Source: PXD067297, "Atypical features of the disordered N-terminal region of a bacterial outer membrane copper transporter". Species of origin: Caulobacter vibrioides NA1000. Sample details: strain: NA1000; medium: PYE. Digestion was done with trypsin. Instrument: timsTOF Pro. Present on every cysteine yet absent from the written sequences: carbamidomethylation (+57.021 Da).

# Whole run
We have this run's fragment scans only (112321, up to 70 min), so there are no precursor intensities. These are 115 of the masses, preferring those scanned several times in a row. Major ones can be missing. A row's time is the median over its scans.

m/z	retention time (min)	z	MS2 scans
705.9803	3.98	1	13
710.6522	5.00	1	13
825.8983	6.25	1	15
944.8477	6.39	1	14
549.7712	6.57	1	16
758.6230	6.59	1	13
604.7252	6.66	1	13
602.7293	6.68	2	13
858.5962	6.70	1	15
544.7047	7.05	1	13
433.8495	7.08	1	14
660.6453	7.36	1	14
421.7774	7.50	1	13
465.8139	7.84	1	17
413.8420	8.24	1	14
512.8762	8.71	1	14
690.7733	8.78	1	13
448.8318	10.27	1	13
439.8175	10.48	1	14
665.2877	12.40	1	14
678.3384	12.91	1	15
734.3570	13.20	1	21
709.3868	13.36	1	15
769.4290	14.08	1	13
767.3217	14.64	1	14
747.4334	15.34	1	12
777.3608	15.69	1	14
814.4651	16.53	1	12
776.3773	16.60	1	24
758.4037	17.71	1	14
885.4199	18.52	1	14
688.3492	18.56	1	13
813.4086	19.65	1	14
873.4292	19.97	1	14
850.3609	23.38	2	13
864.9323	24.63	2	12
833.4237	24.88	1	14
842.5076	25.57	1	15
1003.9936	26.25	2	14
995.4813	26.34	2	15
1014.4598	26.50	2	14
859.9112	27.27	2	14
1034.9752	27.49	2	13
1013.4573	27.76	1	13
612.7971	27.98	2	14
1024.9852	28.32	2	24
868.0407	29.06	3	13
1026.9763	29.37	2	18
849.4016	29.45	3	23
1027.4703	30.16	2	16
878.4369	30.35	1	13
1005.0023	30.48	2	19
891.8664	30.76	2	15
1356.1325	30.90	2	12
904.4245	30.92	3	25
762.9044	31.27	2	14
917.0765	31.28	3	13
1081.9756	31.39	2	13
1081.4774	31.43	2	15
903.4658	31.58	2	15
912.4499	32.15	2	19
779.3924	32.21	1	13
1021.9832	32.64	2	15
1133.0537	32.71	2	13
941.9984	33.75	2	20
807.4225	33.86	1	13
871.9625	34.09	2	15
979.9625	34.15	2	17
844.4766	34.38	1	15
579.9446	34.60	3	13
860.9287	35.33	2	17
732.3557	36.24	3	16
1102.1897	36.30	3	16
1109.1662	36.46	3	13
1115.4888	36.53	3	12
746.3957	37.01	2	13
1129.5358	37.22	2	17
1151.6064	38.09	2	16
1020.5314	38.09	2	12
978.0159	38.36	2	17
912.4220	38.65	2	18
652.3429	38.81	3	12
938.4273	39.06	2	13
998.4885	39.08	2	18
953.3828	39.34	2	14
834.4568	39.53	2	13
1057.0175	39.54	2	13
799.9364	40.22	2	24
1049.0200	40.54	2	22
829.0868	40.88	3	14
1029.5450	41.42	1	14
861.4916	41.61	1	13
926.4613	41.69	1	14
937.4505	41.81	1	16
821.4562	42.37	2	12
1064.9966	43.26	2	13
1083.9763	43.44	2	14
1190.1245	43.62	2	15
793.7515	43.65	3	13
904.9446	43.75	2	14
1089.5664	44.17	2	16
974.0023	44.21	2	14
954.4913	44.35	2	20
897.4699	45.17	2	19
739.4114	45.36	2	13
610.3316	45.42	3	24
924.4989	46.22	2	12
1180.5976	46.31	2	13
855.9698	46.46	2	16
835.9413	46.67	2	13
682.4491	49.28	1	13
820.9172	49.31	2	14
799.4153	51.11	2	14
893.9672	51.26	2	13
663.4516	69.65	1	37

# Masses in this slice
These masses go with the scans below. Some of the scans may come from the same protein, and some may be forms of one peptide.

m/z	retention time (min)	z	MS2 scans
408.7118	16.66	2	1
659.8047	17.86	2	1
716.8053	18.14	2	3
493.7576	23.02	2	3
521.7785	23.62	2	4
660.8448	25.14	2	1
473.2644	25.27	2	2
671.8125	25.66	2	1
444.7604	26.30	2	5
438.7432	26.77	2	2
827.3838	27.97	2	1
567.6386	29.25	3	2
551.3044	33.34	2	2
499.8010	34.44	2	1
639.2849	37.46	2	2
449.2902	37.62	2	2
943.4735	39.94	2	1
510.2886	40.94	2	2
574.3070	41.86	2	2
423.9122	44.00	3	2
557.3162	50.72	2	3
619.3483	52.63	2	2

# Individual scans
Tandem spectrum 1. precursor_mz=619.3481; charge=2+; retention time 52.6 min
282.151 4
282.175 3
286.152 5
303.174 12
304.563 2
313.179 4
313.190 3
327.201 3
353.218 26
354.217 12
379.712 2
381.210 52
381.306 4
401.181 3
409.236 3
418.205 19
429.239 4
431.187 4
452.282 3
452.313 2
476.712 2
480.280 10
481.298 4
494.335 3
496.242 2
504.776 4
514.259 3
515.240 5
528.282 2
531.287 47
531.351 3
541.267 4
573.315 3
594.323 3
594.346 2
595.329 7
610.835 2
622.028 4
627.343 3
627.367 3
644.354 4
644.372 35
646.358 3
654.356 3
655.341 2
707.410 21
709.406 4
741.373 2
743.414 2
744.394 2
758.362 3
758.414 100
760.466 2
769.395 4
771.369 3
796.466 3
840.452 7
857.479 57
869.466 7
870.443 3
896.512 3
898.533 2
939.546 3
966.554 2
Proposed sequence: [-17.0265]-QGLVVNLIDQR
Posterior probability: 99%
Competing matches: none close
What each peak is: 286.152: y2-NH3; 303.174: y2; 327.201: VNL internal; 353.218: a4; 379.712: y6++; 381.210: b4; 401.181: y3-NH3; 418.205: y3; 429.239: y7++; 452.282: a5; 480.280: b5; 514.259: y4-NH3; 531.287: y4; 594.323: b6; 610.835: precursor-NH3++; 627.343: y5-NH3; 644.372: y5; 707.410: b7; 758.414: y6; 840.452: y7-NH3; 857.479: y7

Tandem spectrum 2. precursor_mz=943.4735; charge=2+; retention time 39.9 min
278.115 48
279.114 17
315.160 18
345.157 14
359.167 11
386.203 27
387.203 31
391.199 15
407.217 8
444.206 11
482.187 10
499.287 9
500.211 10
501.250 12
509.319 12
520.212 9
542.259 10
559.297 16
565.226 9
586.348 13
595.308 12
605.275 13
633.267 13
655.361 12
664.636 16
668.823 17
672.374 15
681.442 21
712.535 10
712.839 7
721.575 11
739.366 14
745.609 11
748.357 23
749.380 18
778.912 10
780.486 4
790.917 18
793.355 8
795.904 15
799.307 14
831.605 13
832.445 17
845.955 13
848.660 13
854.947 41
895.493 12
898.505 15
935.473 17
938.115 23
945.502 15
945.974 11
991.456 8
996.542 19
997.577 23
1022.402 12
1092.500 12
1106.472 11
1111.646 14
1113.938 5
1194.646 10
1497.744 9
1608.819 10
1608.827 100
Proposed sequence: RAPLAGLTDTPTDDALVC
Posterior probability: 80%
Competing matches: none close
What each peak is: 278.115: y2; 391.199: y3; 509.319: b5; 739.366: b15-H2O++; 780.486: b8; 793.355: y7; 795.904: b16-H2O++; 895.493: b9; 991.456: y9; 996.542: b10; 1106.472: y10; 1194.646: b12; 1608.819: b16

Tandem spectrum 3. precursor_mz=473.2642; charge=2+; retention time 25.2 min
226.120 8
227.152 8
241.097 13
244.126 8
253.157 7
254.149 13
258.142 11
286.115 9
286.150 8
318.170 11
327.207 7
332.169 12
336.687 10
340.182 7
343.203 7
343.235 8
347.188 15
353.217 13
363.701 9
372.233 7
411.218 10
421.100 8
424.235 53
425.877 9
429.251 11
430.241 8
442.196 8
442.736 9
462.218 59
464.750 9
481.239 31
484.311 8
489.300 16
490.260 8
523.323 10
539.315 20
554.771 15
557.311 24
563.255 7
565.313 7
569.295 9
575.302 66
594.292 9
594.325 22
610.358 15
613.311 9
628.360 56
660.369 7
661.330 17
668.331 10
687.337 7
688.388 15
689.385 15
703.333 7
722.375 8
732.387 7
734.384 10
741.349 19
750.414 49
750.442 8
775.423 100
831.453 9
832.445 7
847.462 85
Proposed sequence: AVSLIDKAE
Posterior probability: 99%
Competing matches: none close
What each peak is: 258.142: b3; 347.188: y3; 353.217: b4-H2O; 462.218: y4; 464.750: precursor-NH3++; 484.311: b5; 575.302: y5; 688.388: y6; 775.423: y7

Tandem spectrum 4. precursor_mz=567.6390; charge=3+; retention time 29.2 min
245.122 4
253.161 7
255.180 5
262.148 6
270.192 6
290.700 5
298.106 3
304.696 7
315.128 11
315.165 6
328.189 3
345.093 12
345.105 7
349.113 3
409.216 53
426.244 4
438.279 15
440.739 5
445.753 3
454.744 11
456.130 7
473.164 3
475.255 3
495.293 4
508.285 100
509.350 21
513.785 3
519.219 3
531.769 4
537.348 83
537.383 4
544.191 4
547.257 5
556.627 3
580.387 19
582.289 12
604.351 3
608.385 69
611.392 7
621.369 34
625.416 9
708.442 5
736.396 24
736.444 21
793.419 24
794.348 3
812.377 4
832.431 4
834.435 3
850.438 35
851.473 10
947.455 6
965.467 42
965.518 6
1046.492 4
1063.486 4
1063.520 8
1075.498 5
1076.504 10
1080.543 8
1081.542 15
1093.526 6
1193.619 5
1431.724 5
Proposed sequence: IRPAVAQDGGDIVFSR
Posterior probability: 99%
Competing matches: none close
What each peak is: 245.122: y2-NH3; 253.161: b2-NH3; 262.148: y2; 270.192: b2; 304.696: b6++; 315.128: AQD internal; 345.105: DGGD internal; 409.216: y3; 426.244: b8++; 438.279: b4; 445.753: b9-H2O++; 454.744: b9++; 475.255: DIVF internal; 508.285: y4; 509.350: a5; 531.769: b11-H2O++; 537.348: b5; 547.257: y10++; 580.387: a6; 582.289: PAVAQD internal; 604.351: y5-NH3; 608.385: b6; 621.369: y5; 736.396: y6; 736.444: b7; 793.419: y7; 832.431: y8-H2O; 834.435: b8-NH3; 850.438: y8; 851.473: b8; 947.455: y9-H2O; 965.467: y9; 965.518: b10; 1063.520: b11-NH3; 1075.498: y10-H2O; 1076.504: y10-NH3; 1080.543: b11; 1093.526: y10; 1193.619: b12; 1431.724: y14

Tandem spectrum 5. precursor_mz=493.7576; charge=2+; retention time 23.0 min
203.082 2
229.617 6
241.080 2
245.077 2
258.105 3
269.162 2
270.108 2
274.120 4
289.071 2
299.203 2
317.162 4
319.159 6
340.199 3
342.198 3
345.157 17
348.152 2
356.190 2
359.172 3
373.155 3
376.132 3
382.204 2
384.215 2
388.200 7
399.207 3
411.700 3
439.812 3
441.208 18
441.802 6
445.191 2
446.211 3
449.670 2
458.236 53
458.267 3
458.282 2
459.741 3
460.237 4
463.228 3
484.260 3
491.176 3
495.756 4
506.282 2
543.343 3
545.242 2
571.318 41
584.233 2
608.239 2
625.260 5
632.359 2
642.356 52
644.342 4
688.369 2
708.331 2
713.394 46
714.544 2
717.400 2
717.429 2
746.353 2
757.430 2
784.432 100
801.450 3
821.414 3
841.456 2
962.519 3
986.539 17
Proposed sequence: AMAAALPADR
Posterior probability: 99%
Competing matches: none close
What each peak is: 203.082: b2; 274.120: b3; 317.162: a4; 345.157: b4; 441.208: y4-NH3; 458.236: y4; 571.318: y5; 642.356: y6; 713.394: y7; 784.432: y8

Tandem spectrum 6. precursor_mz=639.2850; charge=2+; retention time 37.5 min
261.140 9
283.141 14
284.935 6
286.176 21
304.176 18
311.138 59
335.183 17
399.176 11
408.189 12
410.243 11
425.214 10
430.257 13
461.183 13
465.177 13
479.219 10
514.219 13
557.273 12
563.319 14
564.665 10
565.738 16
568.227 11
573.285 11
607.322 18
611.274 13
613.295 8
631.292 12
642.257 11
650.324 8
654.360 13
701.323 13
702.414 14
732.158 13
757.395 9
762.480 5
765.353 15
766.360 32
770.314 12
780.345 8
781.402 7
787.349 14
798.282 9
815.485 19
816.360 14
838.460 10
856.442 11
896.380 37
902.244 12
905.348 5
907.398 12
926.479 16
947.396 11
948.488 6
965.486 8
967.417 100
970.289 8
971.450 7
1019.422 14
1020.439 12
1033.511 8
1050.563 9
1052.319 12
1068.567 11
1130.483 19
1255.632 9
Proposed sequence: FYAMDFAAADR
Posterior probability: 99%
Competing matches: none close
What each peak is: 283.141: a2; 311.138: b2; 465.177: AMDF internal; 565.738: y10++; 650.324: y6; 765.353: y7; 896.380: y8; 967.417: y9; 1130.483: y10

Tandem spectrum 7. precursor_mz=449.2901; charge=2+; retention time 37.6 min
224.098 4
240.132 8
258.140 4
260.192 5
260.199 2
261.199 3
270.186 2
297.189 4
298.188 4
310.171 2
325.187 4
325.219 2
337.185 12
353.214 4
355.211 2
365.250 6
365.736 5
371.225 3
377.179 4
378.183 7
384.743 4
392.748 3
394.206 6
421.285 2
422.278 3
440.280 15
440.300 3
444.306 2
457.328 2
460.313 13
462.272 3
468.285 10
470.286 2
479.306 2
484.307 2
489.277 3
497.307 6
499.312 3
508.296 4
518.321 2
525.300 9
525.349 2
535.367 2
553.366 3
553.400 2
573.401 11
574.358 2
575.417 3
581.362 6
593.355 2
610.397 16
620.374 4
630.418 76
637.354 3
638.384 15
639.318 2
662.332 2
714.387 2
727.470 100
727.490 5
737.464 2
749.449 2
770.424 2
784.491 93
Proposed sequence: IGPGLSLIK
Posterior probability: 99%
Competing matches: none close
What each peak is: 260.199: y2; 297.189: a4; 325.187: b4; 371.225: GLSL internal; 392.748: y8++; 440.280: precursor-H2O++; 460.313: y4; 468.285: PGLSL internal; 497.307: a6; 525.300: b6; 573.401: y5; 581.362: PGLSLI internal; 620.374: b7-H2O; 630.418: y6; 638.384: b7; 727.470: y7; 784.491: y8

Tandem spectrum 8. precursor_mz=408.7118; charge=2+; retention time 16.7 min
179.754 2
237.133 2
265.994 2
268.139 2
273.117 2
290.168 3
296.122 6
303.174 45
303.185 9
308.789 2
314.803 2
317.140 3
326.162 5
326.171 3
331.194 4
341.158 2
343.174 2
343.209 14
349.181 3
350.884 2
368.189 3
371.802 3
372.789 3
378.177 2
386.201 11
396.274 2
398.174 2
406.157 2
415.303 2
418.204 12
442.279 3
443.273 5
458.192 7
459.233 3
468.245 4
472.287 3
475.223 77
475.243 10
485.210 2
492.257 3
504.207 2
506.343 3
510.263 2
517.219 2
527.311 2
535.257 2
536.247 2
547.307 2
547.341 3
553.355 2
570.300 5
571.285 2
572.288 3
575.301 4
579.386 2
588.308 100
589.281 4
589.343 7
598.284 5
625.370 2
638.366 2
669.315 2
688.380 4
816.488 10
Proposed sequence: EVLGDGAR
Posterior probability: 95%
Competing matches: none close
What each peak is: 303.174: y3; 418.204: y4; 458.192: y5-NH3; 475.223: y5; 570.300: y6-H2O; 571.285: y6-NH3; 588.308: y6

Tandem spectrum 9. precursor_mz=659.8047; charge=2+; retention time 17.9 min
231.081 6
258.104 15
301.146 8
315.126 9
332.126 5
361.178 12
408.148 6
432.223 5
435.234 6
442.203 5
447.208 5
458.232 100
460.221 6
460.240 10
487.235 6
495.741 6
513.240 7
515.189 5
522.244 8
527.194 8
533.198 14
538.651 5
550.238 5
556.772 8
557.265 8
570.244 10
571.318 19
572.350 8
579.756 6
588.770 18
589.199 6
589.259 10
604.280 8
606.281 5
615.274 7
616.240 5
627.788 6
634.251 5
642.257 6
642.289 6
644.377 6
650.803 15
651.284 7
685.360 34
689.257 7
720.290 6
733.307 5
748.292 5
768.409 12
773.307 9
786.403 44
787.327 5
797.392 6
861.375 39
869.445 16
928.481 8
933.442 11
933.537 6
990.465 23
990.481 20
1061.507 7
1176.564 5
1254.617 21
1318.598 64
Proposed sequence: AADAGM[+15.9949]TNLPADR
Posterior probability: 99%
Competing matches: none close
What each peak is: 258.104: b3; 361.178: y3; 458.232: y4; 495.741: y9++; 515.189: b6-H2O; 522.244: y10-H2O++; 533.198: b6; 556.772: y11-CH4SO++; 571.318: y5; 579.756: y11-H2O++; 588.770: y11++; 615.274: y12-H2O++; 616.240: b7-H2O; 634.251: b7; 650.803: precursor-H2O++; 651.284: precursor-NH3++; 685.360: y6; 720.290: a8; 748.292: b8; 768.409: y7-H2O; 786.403: y7; 861.375: b9; 869.445: y8-CH4SO; 933.442: y8; 990.465: y9; 1061.507: y10; 1318.598: precursor

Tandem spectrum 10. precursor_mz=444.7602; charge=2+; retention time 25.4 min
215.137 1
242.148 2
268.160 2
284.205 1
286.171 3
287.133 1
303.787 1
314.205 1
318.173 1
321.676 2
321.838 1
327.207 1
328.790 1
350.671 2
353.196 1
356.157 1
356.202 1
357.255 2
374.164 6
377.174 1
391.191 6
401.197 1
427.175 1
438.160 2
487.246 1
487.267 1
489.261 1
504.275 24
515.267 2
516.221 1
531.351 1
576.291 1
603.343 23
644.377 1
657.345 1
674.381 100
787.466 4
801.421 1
Proposed sequence: TLAVISER
Posterior probability: 99%
Competing matches: none close
What each peak is: 215.137: b2; 268.160: b3-H2O; 286.171: b3; 287.133: y2-NH3; 374.164: y3-NH3; 391.191: y3; 487.246: y4-NH3; 504.275: y4; 603.343: y5; 657.345: y6-NH3; 674.381: y6; 787.466: y7

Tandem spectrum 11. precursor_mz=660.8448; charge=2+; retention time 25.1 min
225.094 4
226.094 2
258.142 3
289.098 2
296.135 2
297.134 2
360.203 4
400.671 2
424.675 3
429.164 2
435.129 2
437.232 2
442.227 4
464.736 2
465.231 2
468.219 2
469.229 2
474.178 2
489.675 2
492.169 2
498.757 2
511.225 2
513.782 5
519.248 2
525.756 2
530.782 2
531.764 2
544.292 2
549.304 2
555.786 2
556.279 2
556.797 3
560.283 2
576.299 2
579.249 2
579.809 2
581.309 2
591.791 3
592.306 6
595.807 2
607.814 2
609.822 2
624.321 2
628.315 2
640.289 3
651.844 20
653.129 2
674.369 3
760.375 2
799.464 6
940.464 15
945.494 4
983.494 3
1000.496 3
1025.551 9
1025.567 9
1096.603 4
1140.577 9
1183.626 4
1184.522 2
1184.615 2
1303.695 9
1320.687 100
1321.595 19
Proposed sequence: HSAPEPDLTVVR
Posterior probability: 35%
Competing matches: none close
What each peak is: 225.094: b2; 296.135: b3; 651.844: precursor-H2O++; 799.464: y7; 1025.567: y9; 1096.603: y10; 1183.626: y11; 1320.687: precursor

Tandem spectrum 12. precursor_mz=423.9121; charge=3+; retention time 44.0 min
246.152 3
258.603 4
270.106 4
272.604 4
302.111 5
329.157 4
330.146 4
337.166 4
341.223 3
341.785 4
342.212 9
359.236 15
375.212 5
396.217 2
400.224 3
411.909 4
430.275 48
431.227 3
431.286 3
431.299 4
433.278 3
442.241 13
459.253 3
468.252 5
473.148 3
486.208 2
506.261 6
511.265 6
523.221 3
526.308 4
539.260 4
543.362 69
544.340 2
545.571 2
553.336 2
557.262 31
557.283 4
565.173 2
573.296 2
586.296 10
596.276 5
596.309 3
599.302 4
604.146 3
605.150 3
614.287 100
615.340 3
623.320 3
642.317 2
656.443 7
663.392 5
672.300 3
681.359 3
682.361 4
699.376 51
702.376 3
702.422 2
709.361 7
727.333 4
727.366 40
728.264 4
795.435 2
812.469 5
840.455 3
Proposed sequence: RGDLDGLLALAR
Posterior probability: 99%
Competing matches: none close
What each peak is: 246.152: y2; 329.157: b3; 342.212: y3-NH3; 359.236: y3; 430.275: y4; 442.241: b4; 539.260: b5-H2O; 543.362: y5; 557.262: b5; 586.296: a6; 596.276: b6-H2O; 614.287: b6; 656.443: y6; 699.376: a7; 709.361: b7-H2O; 727.366: b7; 840.455: b8

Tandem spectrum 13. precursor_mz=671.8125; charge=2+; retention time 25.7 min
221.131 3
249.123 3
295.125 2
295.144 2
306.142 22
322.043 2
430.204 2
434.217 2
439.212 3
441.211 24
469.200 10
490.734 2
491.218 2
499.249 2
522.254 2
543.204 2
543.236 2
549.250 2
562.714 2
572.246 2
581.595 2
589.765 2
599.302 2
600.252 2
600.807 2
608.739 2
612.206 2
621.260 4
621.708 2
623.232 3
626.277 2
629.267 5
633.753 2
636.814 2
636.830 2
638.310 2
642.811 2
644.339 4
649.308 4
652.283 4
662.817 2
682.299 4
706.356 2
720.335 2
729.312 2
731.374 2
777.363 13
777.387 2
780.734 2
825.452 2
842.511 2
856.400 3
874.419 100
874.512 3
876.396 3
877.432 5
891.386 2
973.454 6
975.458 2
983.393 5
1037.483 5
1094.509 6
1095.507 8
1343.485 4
Proposed sequence: TFGYPGASQMQR
Posterior probability: 99%
Competing matches: none close
What each peak is: 221.131: a2; 249.123: b2; 306.142: b3; 434.217: y3; 441.211: PGASQ internal; 572.246: PGASQM internal; 649.308: y5; 662.817: precursor-H2O++; 720.335: y6; 777.363: y7; 856.400: y8-H2O; 874.419: y8; 891.386: b9-H2O; 1037.483: y9; 1094.509: y10; 1095.507: y10 13C

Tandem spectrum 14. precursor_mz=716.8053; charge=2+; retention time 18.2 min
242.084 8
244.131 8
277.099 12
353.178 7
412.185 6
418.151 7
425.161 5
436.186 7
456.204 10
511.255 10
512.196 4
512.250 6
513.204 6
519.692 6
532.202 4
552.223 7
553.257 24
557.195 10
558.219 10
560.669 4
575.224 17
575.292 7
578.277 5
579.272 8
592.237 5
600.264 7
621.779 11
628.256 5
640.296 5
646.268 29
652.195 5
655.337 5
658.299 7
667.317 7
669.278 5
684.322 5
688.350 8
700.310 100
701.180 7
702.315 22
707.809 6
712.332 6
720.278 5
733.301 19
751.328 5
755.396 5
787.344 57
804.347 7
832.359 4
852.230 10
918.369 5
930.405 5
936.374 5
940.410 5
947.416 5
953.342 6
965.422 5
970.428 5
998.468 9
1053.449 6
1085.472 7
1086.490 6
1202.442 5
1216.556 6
Proposed sequence: SEDTAAASPPASAEE
Posterior probability: 90%
Competing matches: none close
What each peak is: 277.099: y2; 353.178: ASPP internal; 456.204: PASAE internal; 553.257: PPASAE internal; 575.224: b6; 628.256: b7-H2O; 646.268: b7; 700.310: y7; 707.809: precursor-H2O++; 733.301: b8; 787.344: y8; 1085.472: b12; 1216.556: y13

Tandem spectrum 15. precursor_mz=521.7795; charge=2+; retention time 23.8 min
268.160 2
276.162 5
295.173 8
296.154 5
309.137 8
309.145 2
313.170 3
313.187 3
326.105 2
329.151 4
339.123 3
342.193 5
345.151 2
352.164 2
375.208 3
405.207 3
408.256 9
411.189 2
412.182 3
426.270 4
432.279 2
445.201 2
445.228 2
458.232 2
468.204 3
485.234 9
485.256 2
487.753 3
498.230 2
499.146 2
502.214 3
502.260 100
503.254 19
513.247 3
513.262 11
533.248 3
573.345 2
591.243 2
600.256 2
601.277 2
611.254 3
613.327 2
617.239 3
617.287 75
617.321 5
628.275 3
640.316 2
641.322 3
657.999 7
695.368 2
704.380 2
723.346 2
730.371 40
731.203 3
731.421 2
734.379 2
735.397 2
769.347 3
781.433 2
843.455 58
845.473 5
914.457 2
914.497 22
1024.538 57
Proposed sequence: QALIDPETR
Posterior probability: 99%
Competing matches: none close
What each peak is: 276.162: y2; 295.173: b3-H2O; 309.145: y5++; 313.187: b3; 405.207: y3; 408.256: b4-H2O; 426.270: b4; 485.234: y4-NH3; 502.260: y4; 513.262: precursor-NH3++; 600.256: y5-NH3; 617.287: y5; 730.371: y6; 843.455: y7; 914.497: y8

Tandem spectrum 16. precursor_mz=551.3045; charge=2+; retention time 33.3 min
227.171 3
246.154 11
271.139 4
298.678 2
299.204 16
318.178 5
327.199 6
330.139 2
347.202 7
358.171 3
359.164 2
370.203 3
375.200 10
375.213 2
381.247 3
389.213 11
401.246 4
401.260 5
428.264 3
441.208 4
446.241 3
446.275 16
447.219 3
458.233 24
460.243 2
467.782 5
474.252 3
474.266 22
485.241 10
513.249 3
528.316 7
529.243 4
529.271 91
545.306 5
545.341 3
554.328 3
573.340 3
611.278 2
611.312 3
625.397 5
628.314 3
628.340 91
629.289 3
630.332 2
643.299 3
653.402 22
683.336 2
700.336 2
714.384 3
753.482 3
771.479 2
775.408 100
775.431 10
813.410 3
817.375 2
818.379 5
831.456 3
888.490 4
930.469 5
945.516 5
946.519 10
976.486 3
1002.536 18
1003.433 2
Proposed sequence: VGGLFVAPDAR
Posterior probability: 99%
Competing matches: none close
What each peak is: 246.154: y2; 299.204: a4; 318.178: GLF internal; 327.199: b4; 375.200: GGLF internal; 441.208: y4-NH3; 446.275: a5; 458.233: y4; 474.266: b5; 529.271: y5; 545.341: a6; 573.340: b6; 611.312: y6-NH3; 628.340: y6; 775.408: y7; 888.490: y8; 945.516: y9; 1002.536: y10

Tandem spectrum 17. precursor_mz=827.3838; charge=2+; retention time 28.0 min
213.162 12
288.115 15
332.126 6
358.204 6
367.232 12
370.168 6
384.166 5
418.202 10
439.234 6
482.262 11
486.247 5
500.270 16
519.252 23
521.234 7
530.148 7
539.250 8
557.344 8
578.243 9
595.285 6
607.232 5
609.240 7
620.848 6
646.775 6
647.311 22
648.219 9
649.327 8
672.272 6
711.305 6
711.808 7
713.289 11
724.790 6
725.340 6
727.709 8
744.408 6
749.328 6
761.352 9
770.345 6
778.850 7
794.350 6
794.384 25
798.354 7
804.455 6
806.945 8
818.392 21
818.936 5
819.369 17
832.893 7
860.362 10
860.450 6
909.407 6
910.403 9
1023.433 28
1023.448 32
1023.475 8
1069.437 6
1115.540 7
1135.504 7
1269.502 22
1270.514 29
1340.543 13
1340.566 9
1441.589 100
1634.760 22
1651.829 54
Proposed sequence: VITADMNDFQTDQR
Posterior probability: 99%
Competing matches: none close
What each peak is: 213.162: b2; 367.232: b4-H2O; 418.202: y3; 482.262: b5-H2O; 500.270: b5; 519.252: y4; 647.311: y5; 794.384: y6; 909.407: y7; 1023.448: y8; 1135.504: b10; 1269.502: y10; 1270.514: y10 13C; 1340.543: y11; 1441.589: y12

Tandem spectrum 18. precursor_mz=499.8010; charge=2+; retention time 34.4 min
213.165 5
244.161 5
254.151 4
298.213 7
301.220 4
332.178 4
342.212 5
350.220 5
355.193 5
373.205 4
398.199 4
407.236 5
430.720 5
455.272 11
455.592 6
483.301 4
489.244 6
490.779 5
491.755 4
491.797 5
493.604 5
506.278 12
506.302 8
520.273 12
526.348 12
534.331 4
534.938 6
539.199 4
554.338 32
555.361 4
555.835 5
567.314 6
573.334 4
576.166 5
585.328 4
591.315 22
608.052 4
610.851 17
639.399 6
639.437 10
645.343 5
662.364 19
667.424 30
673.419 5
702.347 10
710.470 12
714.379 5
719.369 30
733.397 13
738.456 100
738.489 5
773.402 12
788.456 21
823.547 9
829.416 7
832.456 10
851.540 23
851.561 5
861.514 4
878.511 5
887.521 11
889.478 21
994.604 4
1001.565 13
Proposed sequence: RIGQVLALE
Posterior probability: 98%
Competing matches: none close
What each peak is: 298.213: LAL internal; 332.178: y3; 455.272: b4; 554.338: b5; 667.424: b6; 738.456: b7; 823.547: a8; 851.540: b8

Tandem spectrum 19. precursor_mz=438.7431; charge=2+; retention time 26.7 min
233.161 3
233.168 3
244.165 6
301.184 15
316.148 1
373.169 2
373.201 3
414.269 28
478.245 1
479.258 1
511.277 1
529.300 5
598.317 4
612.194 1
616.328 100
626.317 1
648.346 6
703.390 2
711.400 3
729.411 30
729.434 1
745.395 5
Proposed sequence: FISDLGPK
Posterior probability: 99%
Competing matches: none close
What each peak is: 233.161: a2; 244.165: y2; 301.184: y3; 316.148: ISD internal; 373.169: SDLG internal; 414.269: y4; 529.300: y5; 598.317: y6-H2O; 616.328: y6; 711.400: y7-H2O; 729.411: y7

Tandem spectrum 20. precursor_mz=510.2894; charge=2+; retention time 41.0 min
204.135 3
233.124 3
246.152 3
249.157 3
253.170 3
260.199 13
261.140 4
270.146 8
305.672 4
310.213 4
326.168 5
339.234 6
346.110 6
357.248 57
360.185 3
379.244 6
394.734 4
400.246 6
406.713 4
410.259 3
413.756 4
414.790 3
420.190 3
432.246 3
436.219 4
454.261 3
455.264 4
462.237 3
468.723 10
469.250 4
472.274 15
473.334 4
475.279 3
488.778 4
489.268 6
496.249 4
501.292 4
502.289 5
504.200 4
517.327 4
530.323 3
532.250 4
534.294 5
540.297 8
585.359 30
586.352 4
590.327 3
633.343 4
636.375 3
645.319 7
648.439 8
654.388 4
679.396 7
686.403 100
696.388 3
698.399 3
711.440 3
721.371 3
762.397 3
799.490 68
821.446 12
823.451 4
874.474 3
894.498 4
Proposed sequence: GYLTLDPLK
Posterior probability: 99%
Competing matches: none close
What each peak is: 260.199: y2; 326.168: LDP internal; 357.248: y3; 400.246: y7++; 454.261: y4-H2O; 472.274: y4; 585.359: y5; 645.319: b6-H2O; 686.403: y6; 799.490: y7

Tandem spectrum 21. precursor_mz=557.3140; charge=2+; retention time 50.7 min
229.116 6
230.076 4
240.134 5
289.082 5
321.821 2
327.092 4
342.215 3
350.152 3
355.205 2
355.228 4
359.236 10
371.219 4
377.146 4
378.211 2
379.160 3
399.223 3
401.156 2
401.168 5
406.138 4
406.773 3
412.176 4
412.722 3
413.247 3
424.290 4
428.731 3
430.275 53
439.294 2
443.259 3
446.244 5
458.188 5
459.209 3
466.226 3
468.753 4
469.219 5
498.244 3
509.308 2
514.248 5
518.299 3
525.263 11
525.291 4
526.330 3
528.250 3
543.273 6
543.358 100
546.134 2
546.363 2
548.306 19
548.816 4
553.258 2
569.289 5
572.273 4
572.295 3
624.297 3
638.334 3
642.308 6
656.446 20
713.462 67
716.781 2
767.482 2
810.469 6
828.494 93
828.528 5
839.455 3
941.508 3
Compared with scan 12, this peptide measures about 156.10 Da lighter. Shared peaks include scan 12's y3, y4, y5 and y6. Shifted by that mass: that scan's b5 to 401.168 (b4 here), b6 to 458.188 (b5 here).
Proposed sequence: GDLDGLLALAR
Posterior probability: 99%
Competing matches: none close
What each peak is: 229.116: DL internal; 342.215: y3-NH3; 359.236: y3; 399.223: LDGL internal; 401.168: b4; 413.247: y4-NH3; 430.275: y4; 458.188: b5; 526.330: y5-NH3; 543.358: y5; 548.306: precursor-H2O++; 553.258: b6-H2O; 656.446: y6; 713.462: y7; 810.469: y8-H2O; 828.494: y8

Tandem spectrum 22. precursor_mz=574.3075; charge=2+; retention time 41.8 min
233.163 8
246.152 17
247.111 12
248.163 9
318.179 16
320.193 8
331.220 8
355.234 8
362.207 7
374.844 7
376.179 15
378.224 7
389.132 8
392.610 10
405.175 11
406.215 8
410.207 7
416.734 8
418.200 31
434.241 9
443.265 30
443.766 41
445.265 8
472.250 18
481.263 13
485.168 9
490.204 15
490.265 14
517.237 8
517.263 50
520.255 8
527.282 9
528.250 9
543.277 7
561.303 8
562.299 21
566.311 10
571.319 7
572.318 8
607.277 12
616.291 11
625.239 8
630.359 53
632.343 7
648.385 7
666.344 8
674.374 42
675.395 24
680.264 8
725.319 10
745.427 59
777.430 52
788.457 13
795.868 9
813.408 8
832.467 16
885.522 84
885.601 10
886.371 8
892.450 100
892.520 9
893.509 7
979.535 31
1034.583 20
Proposed sequence: AAIDFLVGDAR
Posterior probability: 99%
Competing matches: none close
What each peak is: 246.152: y2; 418.200: y4; 517.263: y5; 630.359: y6; 777.430: y7; 892.450: y8

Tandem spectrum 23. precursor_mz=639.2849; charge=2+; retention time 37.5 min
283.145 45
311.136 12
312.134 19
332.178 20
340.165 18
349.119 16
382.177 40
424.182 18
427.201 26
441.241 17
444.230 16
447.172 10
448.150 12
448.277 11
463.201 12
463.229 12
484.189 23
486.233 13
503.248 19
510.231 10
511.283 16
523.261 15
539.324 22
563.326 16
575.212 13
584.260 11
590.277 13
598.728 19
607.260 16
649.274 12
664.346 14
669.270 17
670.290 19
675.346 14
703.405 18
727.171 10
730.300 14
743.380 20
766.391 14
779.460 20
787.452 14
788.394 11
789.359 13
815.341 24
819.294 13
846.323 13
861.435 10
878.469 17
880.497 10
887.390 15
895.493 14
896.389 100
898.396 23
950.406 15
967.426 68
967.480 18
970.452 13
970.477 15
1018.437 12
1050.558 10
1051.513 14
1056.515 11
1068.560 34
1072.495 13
Proposed sequence: FYAMDFAAADR
Posterior probability: 25%
Competing matches: none close
What each peak is: 283.145: a2; 311.136: b2; 382.177: b3; 486.233: y5-NH3; 503.248: y5; 896.389: y8; 950.406: y9-NH3; 967.426: y9

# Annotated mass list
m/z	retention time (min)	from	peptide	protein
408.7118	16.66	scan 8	EVLGDGAR	Mitochondrial-type Fe-S cluster assembly protein NFU (A0A0H3C5V1)
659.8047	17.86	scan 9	AADAGM[+15.9949]TNLPADR	Arginine N-succinyltransferase, beta chain (A0A0H3C7E0)
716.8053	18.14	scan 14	SEDTAAASPPASAEE	iolR
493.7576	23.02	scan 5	AMAAALPADR	SDR pteridine reductase (A0A0H3C5D6)
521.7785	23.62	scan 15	QALIDPETR	Arginine N-succinyltransferase, beta chain (A0A0H3C7E0)
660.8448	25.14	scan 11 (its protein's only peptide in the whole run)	HSAPEPDLTVVR (only a guess)	PD-(D/E)xK nuclease protein (A0A0H3CAI3), if the peptide is right (rests on one peptide)
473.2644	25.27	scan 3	AVSLIDKAE	iolR
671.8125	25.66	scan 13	TFGYPGASQMQR	iolR
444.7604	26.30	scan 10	TLAVISER	iolR
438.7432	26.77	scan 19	FISDLGPK	Arginine N-succinyltransferase, beta chain (A0A0H3C7E0)
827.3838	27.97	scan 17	VITADMNDFQTDQR	Cyclopropane fatty acid synthase-like protein (A0A0H3CCT6)
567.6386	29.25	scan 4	IRPAVAQDGGDIVFSR	Mitochondrial-type Fe-S cluster assembly protein NFU (A0A0H3C5V1)
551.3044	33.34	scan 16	VGGLFVAPDAR	Arginine N-succinyltransferase, beta chain (A0A0H3C7E0)
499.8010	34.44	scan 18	RIGQVLALE	SDR pteridine reductase (A0A0H3C5D6)
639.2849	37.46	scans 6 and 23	FYAMDFAAADR	Arginine N-succinyltransferase, beta chain (A0A0H3C7E0)
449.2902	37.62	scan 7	IGPGLSLIK	rpiA
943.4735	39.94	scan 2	RAPLAGLTDTPTDDALVC (uncertain)	Arginine N-succinyltransferase, beta chain (A0A0H3C7E0), if the peptide is right
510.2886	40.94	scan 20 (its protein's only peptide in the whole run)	GYLTLDPLK	M50-like Site-2 protease (A0A0H3CBQ8) (rests on one peptide)
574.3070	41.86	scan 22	AAIDFLVGDAR	Cyclopropane fatty acid synthase-like protein (A0A0H3CCT6)
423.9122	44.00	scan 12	RGDLDGLLALAR	Arginine N-succinyltransferase, beta chain (A0A0H3C7E0)
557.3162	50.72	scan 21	GDLDGLLALAR	Arginine N-succinyltransferase, beta chain (A0A0H3C7E0)
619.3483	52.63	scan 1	[-17.0265]-QGLVVNLIDQR	SDR pteridine reductase (A0A0H3C5D6)

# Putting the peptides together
- Scans 1, 5 and 18: 3 peptides of SDR pteridine reductase (CCNA_00422, A0A0H3C5D6). These scans cover residues 15-23 and 122-142 of its 250 residues.
- Scans 3, 10, 13 and 14: 4 peptides of Transcriptional regulator IolR (iolR, A0A0H3C954). These scans cover residues 2-16, 50-57, 71-82 and 145-153 of its 291 residues.
- Scans 4 and 8: 2 peptides of Mitochondrial-type Fe-S cluster assembly protein NFU (CCNA_00060, A0A0H3C5V1). These scans cover residues 21-28 and 127-142 of its 190 residues.
- Scans 6, 9, 12, 15, 16, 19 and 21: 7 peptides of Arginine N-succinyltransferase, beta chain (CCNA_00617, A0A0H3C7E0). These scans cover residues 22-46, 58-66, 134-144, 195-205 and 214-221 of its 347 residues. Scans 2 and 23 may belong here too.
- Scans 17 and 22: 2 peptides of Cyclopropane fatty acid synthase-like protein (CCNA_02684, A0A0H3CCT6). These scans cover residues 23-33 and 170-183 of its 347 residues.